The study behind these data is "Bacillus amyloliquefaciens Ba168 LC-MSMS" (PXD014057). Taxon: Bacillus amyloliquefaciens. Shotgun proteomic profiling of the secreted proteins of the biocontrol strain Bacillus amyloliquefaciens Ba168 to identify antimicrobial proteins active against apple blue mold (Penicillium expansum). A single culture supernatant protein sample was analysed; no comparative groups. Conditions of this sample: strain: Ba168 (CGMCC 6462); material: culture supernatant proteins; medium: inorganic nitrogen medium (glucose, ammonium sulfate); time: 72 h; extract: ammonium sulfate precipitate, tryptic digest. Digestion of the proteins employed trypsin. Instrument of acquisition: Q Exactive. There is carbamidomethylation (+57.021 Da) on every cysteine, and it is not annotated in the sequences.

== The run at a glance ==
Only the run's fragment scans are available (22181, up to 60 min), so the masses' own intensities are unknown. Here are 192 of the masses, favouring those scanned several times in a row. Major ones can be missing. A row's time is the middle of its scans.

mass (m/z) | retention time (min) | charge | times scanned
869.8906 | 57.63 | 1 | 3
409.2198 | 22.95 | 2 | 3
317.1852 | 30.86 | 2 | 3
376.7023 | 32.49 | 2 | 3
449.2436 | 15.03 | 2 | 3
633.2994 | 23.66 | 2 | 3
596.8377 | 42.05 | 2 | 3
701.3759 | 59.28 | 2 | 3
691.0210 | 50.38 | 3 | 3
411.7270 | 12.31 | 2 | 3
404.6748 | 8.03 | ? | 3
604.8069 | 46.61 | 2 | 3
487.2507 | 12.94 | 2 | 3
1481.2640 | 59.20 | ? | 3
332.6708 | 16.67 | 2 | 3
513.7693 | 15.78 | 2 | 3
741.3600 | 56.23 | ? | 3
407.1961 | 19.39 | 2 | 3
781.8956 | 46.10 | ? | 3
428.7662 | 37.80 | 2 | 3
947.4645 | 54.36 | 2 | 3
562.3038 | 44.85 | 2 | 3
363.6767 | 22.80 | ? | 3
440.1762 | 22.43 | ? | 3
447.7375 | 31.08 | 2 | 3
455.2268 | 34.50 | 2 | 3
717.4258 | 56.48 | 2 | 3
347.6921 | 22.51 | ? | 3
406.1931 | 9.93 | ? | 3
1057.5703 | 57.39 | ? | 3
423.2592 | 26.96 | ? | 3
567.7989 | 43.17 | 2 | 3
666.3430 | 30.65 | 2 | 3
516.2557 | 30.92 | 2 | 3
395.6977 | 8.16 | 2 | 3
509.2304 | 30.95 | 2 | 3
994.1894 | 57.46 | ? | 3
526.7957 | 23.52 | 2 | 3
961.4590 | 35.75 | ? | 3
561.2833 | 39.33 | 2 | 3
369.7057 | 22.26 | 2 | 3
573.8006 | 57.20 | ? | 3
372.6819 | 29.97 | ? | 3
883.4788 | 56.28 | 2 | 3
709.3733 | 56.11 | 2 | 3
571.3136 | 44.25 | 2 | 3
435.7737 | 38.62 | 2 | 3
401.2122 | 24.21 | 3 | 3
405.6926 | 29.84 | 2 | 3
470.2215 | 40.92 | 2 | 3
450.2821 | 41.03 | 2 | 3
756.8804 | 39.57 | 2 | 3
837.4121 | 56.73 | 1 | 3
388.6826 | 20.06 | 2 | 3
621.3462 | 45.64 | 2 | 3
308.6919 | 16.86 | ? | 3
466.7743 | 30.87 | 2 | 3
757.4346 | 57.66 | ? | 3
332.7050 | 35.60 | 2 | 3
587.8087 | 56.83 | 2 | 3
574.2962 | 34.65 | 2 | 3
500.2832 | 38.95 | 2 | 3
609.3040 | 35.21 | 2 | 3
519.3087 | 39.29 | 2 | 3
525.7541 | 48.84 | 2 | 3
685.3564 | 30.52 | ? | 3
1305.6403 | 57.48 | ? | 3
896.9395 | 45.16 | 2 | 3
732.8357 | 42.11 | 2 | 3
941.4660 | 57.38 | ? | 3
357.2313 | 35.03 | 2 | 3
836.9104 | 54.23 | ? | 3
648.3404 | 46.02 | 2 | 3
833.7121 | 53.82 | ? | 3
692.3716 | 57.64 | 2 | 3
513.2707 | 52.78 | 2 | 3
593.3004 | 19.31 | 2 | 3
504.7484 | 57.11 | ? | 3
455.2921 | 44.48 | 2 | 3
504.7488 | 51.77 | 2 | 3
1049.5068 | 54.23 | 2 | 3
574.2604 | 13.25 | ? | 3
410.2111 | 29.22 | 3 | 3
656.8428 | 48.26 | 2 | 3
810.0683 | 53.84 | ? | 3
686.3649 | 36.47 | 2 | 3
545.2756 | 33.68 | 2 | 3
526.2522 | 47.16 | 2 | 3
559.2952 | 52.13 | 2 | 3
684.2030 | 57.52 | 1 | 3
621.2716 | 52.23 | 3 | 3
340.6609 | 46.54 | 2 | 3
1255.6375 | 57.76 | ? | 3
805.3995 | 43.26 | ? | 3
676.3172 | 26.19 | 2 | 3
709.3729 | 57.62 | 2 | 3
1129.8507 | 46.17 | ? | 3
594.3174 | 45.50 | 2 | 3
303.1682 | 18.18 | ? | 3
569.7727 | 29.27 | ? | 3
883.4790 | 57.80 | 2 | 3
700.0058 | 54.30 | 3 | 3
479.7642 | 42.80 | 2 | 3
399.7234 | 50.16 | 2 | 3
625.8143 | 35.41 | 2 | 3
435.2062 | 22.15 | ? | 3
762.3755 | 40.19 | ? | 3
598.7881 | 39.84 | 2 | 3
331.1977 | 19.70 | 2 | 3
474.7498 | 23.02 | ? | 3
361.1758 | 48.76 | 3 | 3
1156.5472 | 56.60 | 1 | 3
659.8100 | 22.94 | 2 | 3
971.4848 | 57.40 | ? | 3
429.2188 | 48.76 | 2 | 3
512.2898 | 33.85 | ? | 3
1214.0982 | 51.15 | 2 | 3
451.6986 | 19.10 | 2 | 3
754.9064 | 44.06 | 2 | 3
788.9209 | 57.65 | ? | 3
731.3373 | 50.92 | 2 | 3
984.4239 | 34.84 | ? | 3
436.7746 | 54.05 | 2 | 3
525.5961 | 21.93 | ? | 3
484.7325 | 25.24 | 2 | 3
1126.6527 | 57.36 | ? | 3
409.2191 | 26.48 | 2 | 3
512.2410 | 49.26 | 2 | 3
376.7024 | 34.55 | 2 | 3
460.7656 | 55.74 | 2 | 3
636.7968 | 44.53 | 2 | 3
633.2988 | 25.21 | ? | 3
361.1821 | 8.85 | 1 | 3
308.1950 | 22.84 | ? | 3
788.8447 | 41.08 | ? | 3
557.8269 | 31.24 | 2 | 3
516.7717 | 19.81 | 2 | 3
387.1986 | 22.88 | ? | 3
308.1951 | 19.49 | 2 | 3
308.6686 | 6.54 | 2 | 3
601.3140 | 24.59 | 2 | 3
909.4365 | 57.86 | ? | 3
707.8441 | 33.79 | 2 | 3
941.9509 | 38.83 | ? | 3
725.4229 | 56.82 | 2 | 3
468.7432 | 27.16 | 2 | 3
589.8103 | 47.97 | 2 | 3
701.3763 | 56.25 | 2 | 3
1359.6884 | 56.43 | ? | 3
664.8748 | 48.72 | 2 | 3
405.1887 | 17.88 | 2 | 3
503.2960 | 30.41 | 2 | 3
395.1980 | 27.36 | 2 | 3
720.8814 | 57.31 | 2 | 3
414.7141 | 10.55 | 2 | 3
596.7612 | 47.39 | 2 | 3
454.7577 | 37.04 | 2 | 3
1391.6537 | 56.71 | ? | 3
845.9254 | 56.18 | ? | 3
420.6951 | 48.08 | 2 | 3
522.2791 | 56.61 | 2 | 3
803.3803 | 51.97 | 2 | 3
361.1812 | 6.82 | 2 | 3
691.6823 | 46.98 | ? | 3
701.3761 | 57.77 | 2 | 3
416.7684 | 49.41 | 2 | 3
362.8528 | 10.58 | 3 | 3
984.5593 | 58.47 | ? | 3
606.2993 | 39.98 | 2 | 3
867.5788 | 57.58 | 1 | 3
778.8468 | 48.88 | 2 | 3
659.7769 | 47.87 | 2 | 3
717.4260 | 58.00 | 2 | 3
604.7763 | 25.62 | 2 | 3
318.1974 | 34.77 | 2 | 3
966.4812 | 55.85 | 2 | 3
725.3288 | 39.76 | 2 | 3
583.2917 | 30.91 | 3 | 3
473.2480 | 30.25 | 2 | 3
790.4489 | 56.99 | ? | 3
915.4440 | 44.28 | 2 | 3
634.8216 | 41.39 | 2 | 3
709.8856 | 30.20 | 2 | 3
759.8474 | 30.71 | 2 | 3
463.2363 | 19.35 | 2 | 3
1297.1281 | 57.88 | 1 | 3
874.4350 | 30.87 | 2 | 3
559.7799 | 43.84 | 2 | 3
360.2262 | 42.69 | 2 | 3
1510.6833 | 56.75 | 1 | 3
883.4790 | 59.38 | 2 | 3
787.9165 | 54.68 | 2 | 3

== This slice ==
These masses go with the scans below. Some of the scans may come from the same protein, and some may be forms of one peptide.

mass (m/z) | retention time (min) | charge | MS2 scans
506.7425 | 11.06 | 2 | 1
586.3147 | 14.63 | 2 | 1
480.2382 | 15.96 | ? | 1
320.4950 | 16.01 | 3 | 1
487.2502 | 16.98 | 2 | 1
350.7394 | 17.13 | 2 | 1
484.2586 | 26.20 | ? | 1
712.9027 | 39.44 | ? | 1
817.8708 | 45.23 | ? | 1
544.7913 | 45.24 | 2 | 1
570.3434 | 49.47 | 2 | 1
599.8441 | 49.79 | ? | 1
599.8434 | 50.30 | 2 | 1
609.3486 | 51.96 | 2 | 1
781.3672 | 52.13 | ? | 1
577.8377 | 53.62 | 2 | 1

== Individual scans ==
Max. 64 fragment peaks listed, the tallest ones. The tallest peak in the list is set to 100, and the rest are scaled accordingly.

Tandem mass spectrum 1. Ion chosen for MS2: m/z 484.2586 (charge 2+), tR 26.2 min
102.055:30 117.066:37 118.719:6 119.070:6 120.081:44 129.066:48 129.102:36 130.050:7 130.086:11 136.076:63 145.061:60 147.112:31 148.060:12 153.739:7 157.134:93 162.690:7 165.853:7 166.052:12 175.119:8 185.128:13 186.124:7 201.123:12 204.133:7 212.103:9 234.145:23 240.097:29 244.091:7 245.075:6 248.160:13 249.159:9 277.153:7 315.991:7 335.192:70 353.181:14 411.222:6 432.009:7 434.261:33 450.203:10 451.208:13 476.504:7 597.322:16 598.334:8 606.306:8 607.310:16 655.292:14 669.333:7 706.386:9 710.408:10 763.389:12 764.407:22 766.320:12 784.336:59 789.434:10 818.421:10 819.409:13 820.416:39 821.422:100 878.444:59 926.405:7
Proposed peptide: EQLYVTSK (98%)
From: Aldo/keto reductase (PV946_16955, A0AAP3YHS9)
Annotation: y1 at 147.112; y2 at 234.145; y3 at 335.192; y4 at 434.261; y5 at 597.322; y6 at 710.408; y1-H2O at 129.102; y1-NH3 at 130.086; y7-NH3++ at 411.222; b2-H2O at 240.097; b3-H2O at 353.181; a1 at 102.055; imm(Y) at 136.076

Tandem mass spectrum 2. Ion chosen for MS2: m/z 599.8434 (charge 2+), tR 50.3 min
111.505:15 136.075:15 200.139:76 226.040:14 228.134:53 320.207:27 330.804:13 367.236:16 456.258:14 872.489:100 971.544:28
Proposed peptide: NLVSGPEIITR (60%) or none of these (40%)
From: Ribonuclease J (rnjB, A0AAP4DIT1), if the peptide is right
Annotation: y8 at 872.489; y9 at 971.544; b2 at 228.134; a2 at 200.139

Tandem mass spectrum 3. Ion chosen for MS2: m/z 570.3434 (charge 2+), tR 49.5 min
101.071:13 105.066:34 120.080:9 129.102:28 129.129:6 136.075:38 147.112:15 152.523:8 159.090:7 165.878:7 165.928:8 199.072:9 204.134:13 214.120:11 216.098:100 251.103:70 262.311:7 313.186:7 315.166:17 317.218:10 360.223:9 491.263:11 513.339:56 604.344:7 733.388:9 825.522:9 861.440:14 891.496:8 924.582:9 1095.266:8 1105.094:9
Proposed peptide: SQVVNVPVIGK (99%)
From: LexA repressor (lexA, A0AAP4DIZ2)
Annotation: y1 at 147.112; y2 at 204.134; y3 at 317.218; y5 at 513.339; y8 at 825.522; y9 at 924.582; b2 at 216.098; b3 at 315.166; y1-H2O at 129.102; b2-NH3 at 199.072; int(VN) at 214.120; int(VVN) at 313.186; imm(Q) at 101.071

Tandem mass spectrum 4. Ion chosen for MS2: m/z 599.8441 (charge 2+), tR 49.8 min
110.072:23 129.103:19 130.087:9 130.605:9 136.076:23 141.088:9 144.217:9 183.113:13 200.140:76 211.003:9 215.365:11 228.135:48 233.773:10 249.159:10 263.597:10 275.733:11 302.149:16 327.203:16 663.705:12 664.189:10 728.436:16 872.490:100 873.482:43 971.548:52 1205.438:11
Proposed peptide: NLVSGPEIITR (70%) or none of these (30%)
From: Ribonuclease J (rnjB, A0AAP4DIT1), if the peptide is right
Annotation: y6 at 728.436; y8 at 872.490; y9 at 971.548; b2 at 228.135; b3 at 327.203; a2 at 200.140

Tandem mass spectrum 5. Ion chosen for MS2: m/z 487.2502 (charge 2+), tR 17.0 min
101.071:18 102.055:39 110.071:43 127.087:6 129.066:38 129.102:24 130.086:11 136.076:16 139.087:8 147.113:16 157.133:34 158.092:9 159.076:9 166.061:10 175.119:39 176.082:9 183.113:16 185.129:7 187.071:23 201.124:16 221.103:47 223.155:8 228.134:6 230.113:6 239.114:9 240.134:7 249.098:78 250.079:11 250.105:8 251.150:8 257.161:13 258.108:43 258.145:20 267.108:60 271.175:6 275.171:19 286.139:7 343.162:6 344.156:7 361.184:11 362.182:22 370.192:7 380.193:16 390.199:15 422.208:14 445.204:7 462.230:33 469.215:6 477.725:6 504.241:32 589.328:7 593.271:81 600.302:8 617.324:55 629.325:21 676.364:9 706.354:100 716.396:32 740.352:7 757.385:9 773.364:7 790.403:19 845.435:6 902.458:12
Proposed peptide: AGEVLNDQK (99%)
From: Aldo/keto reductase (PV946_16955, A0AAP3YHS9)
Annotation: y1 at 147.113; y2 at 275.171; y3 at 390.199; y4 at 504.241; y5 at 617.324; y6 at 716.396; y7 at 845.435; y8 at 902.458; b2 at 129.066; b3 at 258.108; y1-H2O at 129.102; y1-NH3 at 130.086; y2-H2O at 257.161; y2-NH3 at 258.145; y5-NH3 at 600.302; a2 at 101.071; a3 at 230.113; int(GEV) at 286.139; int(LND) at 343.162; imm(E) at 102.055

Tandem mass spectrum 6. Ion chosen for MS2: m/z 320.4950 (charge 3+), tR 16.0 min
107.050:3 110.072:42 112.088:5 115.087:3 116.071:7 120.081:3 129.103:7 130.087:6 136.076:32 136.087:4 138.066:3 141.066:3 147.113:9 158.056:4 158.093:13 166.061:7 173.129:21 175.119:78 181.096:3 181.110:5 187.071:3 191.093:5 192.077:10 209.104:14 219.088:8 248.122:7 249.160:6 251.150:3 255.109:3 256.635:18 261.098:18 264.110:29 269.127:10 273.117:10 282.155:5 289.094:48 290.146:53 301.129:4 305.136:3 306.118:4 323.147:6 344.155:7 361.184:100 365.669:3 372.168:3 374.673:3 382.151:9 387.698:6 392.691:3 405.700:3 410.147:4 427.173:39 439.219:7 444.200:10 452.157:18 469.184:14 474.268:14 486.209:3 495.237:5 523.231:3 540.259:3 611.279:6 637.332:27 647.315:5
Proposed peptide: NAHYIADR (99%)
From: Aldehyde dehydrogenase (dhaS, A2RH33)
Annotation: y1 at 175.119; y2 at 290.146; y3 at 361.184; y3++ at 181.096; y4 at 474.268; y5 at 637.332; y6++ at 387.698; b3 at 323.147; b4 at 486.209; y2-NH3 at 273.117; y3-NH3 at 344.155; b3-H2O at 305.136; b3-NH3 at 306.118; b4-NH3 at 469.184; a2 at 158.093; int(AH-CO) at 181.110; int(AD) at 187.071; int(AH) at 209.104; int(HY) at 301.129; int(AHY) at 372.168; imm(H) at 110.072; imm(R-NH3) at 112.088; imm(Y) at 136.076

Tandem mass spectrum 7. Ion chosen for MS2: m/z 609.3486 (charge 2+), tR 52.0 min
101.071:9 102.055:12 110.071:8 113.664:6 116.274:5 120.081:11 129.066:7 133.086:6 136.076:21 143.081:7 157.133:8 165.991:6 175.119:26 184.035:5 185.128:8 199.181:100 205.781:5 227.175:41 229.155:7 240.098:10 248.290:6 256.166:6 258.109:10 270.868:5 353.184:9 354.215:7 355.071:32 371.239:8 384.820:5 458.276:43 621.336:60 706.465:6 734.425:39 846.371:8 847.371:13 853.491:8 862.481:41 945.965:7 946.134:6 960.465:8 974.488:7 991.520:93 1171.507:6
Proposed peptide: LIEQLYSPVR (99%)
From: Malonyl CoA-acyl carrier protein transacylase (BKP66_01535, A0AAP7TCC6)
Annotation: y1 at 175.119; y3 at 371.239; y4 at 458.276; y5 at 621.336; y6 at 734.425; y7 at 862.481; y8 at 991.520; b2 at 227.175; y3-NH3 at 354.215; y8-NH3 at 974.488; a2 at 199.181; int(EQ-H2O) at 240.098; int(EQ) at 258.109; imm(Q) at 101.071; imm(E) at 102.055; imm(Y) at 136.076

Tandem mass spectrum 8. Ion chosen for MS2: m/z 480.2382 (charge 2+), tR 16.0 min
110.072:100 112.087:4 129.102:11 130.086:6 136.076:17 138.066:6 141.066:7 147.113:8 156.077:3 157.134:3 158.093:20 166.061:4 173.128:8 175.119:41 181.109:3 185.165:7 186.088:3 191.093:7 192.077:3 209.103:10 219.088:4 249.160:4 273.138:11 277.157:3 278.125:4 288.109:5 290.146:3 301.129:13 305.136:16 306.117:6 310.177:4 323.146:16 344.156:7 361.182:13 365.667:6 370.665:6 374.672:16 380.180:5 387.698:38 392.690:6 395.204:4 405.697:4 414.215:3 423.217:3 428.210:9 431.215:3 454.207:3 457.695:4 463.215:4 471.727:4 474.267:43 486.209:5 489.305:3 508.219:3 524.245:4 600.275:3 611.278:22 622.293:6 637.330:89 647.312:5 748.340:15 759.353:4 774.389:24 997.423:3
Same neutral mass as scan 6, at another charge and at about the same time. The peaks in common include scan 6's b3, b4, y1, y2, y3, y4, y5 and y6++.
Proposed peptide: NAHYIADR (99%)
From: Aldehyde dehydrogenase (dhaS, A2RH33)
Annotation: y1 at 175.119; y2 at 290.146; y3 at 361.182; y4 at 474.267; y5 at 637.330; y6 at 774.389; y6++ at 387.698; y7++ at 423.217; b2 at 186.088; b3 at 323.146; b4 at 486.209; y3-NH3 at 344.156; y7-H2O++ at 414.215; b3-H2O at 305.136; b3-NH3 at 306.117; a2 at 158.093; p-NH3++ at 471.727; int(AH-CO) at 181.109; int(AH) at 209.103; int(YI-CO) at 249.160; int(YI) at 277.157; int(HY) at 301.129; int(YIAD) at 463.215; imm(H) at 110.072; imm(R-NH3) at 112.087; imm(Y) at 136.076

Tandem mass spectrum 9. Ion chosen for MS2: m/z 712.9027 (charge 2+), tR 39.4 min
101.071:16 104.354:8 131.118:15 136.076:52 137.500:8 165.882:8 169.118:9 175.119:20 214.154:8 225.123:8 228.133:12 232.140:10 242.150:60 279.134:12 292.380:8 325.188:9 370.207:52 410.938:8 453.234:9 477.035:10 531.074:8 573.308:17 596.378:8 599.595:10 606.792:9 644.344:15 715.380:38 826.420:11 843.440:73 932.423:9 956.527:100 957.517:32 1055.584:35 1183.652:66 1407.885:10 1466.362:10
Proposed peptide: IQQVIQAAVQNGR (99%)
From: Ribonuclease J (rnjB, A0AAP4DIT1)
Annotation: y1 at 175.119; y2 at 232.140; y5 at 573.308; y6 at 644.344; y7 at 715.380; y8 at 843.440; y9 at 956.527; y10 at 1055.584; y11 at 1183.652; b2 at 242.150; b3 at 370.207; y8-NH3 at 826.420; b2-NH3 at 225.123; a2 at 214.154; int(QV) at 228.133; imm(Q) at 101.071

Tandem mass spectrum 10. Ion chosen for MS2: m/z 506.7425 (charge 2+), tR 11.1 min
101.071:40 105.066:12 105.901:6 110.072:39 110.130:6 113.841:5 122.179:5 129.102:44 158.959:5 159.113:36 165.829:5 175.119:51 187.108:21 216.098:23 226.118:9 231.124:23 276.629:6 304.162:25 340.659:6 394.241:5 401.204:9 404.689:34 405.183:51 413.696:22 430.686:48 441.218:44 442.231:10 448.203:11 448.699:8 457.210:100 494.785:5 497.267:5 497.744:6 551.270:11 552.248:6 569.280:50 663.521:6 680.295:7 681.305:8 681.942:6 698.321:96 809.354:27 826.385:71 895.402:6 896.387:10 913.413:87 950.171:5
Proposed peptide: VSQEQHER (99%)
From: Aldehyde dehydrogenase (dhaS, A2RH33)
Annotation: y1 at 175.119; y2 at 304.162; y3 at 441.218; y4 at 569.280; y5 at 698.321; y6 at 826.385; y6++ at 413.696; y7 at 913.413; y7++ at 457.210; b2 at 187.108; y4-H2O at 551.270; y4-NH3 at 552.248; y4-NH3++ at 276.629; y5-H2O++ at 340.659; y6-NH3 at 809.354; y6-H2O++ at 404.689; y6-NH3++ at 405.183; y7-H2O at 895.402; y7-NH3 at 896.387; y7-H2O++ at 448.203; y7-NH3++ at 448.699; a2 at 159.113; p-H2O++ at 497.744; int(SQ) at 216.098; imm(Q) at 101.071; imm(H) at 110.072

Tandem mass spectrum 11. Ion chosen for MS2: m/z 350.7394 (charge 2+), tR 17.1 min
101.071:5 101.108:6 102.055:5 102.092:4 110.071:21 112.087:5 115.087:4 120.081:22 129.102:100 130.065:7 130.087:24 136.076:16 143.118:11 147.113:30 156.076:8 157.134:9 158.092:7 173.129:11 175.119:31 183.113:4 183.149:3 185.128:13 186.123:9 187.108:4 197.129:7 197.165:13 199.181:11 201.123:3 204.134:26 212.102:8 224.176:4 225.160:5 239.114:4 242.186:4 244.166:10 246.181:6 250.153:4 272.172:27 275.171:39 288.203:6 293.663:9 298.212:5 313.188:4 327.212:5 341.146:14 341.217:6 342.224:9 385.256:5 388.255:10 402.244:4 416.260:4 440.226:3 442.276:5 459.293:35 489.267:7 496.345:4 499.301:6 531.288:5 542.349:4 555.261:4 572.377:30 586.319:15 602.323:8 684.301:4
Proposed peptide: KLAIAGK (99%)
From: Ribonuclease J (rnjB, A0AAP4DIT1)
Annotation: y1 at 147.113; y2 at 204.134; y3 at 275.171; y4 at 388.255; y5 at 459.293; y6 at 572.377; b2 at 242.186; y1-H2O at 129.102; y1-NH3 at 130.087; y2-H2O at 186.123; y2-NH3 at 187.108; b2-H2O at 224.176; b2-NH3 at 225.160; a1 at 101.108; p-NH3++ at 342.224; int(LAI) at 298.212; int(AIAG) at 313.188

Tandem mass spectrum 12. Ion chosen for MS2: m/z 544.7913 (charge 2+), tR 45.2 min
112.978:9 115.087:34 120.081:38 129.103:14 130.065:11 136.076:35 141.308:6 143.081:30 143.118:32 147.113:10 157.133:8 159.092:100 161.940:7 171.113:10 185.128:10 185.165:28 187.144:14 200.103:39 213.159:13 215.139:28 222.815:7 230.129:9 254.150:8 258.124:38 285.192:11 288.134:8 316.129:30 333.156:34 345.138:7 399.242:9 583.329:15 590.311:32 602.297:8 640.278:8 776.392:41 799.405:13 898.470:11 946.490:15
Proposed peptide: AAGLWTENVK (99%)
From: Aldehyde dehydrogenase (dhaS, A2RH33)
Annotation: y1 at 147.113; y5 at 590.311; y6 at 776.392; y8 at 946.490; b2 at 143.081; b3 at 200.103; y1-H2O at 129.103; a2 at 115.087; int(TEN) at 345.138; imm(W) at 159.092

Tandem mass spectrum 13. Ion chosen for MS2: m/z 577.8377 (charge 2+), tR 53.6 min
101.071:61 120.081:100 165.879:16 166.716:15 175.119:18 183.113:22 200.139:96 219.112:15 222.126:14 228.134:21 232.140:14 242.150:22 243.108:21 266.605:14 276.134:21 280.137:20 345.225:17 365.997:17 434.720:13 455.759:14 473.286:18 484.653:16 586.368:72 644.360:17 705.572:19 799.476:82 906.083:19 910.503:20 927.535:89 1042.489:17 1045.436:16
Proposed peptide: NLQNVLQLGR (99%)
From: Ribonuclease J (rnjB, A0AAP4DIT1)
Annotation: y1 at 175.119; y2 at 232.140; y3 at 345.225; y4 at 473.286; y5 at 586.368; y7 at 799.476; y8 at 927.535; b2 at 228.134; y8-NH3 at 910.503; y8-NH3++ at 455.759; a2 at 200.139; int(LQ) at 242.150; int(QN) at 243.108; imm(Q) at 101.071

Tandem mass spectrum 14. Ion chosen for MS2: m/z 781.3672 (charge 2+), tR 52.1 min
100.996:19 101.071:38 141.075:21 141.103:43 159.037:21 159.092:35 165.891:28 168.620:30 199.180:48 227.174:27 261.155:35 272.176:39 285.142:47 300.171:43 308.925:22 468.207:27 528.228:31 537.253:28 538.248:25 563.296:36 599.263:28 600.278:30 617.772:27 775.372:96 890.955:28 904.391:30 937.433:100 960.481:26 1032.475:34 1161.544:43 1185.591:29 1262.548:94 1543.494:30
Proposed peptide: LWTEQEPDSGLMR (90%)
From: Shikimate dehydrogenase (NADP(+)) (aroE, A0A9Q3LFF3)
Annotation: y5 at 563.296; y7 at 775.372; y9 at 1032.475; y11 at 1262.548; b2 at 300.171; a2 at 272.176; imm(Q) at 101.071; imm(W) at 159.092

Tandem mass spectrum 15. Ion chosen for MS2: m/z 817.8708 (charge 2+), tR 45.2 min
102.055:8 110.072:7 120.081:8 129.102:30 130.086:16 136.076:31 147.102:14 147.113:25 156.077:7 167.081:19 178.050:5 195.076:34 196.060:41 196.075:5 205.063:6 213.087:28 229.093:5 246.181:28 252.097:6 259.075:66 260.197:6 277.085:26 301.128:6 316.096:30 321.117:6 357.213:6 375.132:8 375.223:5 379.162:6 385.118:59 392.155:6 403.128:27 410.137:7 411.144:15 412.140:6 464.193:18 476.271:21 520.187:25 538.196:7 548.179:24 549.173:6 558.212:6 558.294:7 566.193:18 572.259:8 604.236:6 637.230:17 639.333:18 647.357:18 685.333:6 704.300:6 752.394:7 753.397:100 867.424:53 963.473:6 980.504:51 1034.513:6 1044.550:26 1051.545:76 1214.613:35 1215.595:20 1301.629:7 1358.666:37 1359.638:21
Proposed peptide: EM(+15.99)GSYALNNYTEVK (99%)
From: Aldehyde dehydrogenase (dhaS, A2RH33)
Annotation: y1 at 147.113; y2 at 246.181; y3 at 375.223; y4 at 476.271; y5 at 639.333; y7 at 867.424; y8 at 980.504; y9 at 1051.545; y10 at 1214.613; y11 at 1301.629; y12 at 1358.666; b2 at 277.085; y1-H2O at 129.102; y1-NH3 at 130.086; y3-H2O at 357.213; y8-NH3 at 963.473; y9-NH3 at 1034.513; b2-CH4SO at 213.087; b2-H2O at 259.075; b3-H2O at 316.096; b4-H2O at 403.128; b5-H2O at 566.193; b6-H2O at 637.230; a1 at 102.055; int(M(+15.99)G) at 205.063; int(NN) at 229.093; int(NYT) at 379.162; int(NNY) at 392.155; imm(Y) at 136.076

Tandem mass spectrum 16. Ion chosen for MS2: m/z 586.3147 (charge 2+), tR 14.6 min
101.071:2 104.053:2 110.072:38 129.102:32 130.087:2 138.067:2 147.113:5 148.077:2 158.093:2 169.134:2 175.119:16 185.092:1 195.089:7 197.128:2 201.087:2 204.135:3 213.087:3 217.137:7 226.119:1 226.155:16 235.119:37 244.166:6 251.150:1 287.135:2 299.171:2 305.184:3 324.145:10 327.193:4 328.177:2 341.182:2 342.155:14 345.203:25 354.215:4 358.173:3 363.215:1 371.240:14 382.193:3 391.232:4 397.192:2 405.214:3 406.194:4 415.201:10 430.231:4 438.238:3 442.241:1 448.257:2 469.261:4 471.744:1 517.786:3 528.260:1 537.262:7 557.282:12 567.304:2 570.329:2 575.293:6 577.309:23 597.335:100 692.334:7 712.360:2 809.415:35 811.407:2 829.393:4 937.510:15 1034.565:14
Proposed peptide: HPKPDPEPVR (99%)
From: Pyrophosphatase PpaX (ppaX, A0AAP7N8Q0)
Annotation: y1 at 175.119; y3 at 371.240; y5 at 597.335; y5++ at 299.171; y6 at 712.360; y7 at 809.415; y7++ at 405.214; y8 at 937.510; y8++ at 469.261; y9 at 1034.565; y9++ at 517.786; b2 at 235.119; b3 at 363.215; b5 at 575.293; y1-NH3 at 158.093; y3-NH3 at 354.215; b3-H2O at 345.203; b5-H2O at 557.282; p-H2O++ at 577.309; int(PV-CO) at 169.134; int(PD-CO) at 185.092; int(PV) at 197.128; int(PD) at 213.087; int(PK) at 226.155; int(KPD) at 341.182; int(PKPD) at 438.238; imm(H) at 110.072

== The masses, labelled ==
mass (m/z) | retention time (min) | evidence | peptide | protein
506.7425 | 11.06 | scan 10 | VSQEQHER | dhaS
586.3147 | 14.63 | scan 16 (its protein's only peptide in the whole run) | HPKPDPEPVR | ppaX (rests on one peptide)
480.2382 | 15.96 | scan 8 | NAHYIADR | dhaS
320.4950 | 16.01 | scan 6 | NAHYIADR | dhaS
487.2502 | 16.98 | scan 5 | AGEVLNDQK | Aldo/keto reductase (A0AAP3YHS9)
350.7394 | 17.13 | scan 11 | KLAIAGK | rnjB
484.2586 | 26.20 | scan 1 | EQLYVTSK | Aldo/keto reductase (A0AAP3YHS9)
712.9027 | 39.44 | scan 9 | IQQVIQAAVQNGR | rnjB
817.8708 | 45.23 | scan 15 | EM(+15.99)GSYALNNYTEVK | dhaS
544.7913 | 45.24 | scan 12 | AAGLWTENVK | dhaS
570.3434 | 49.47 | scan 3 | SQVVNVPVIGK | lexA
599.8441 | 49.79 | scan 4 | NLVSGPEIITR (uncertain) | rnjB, if the peptide is right
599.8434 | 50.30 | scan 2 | NLVSGPEIITR (uncertain) | rnjB, if the peptide is right
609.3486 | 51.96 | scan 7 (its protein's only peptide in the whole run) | LIEQLYSPVR | Malonyl CoA-acyl carrier protein transacylase (A0AAP7TCC6) (rests on one peptide)
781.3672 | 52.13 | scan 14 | LWTEQEPDSGLMR | aroE
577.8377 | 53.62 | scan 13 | NLQNVLQLGR | rnjB

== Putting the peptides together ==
- Scans 1 and 5: 2 peptides of Aldo/keto reductase (PV946_16955, A0AAP3YHS9). These scans cover residues 71-78 and 196-204 of its 281 residues.
- Scans 6, 8, 10, 12 and 15: 4 peptides of Aldehyde dehydrogenase (dhaS, A2RH33). These scans cover residues 367-374, 450-467 and 498-511 of its 519 residues.
- Scans 9, 11 and 13: 3 peptides of Ribonuclease J (rnjB, A0AAP4DIT1). These scans cover residues 239-268 of its 555 residues. Scans 2 and 4 may belong here too.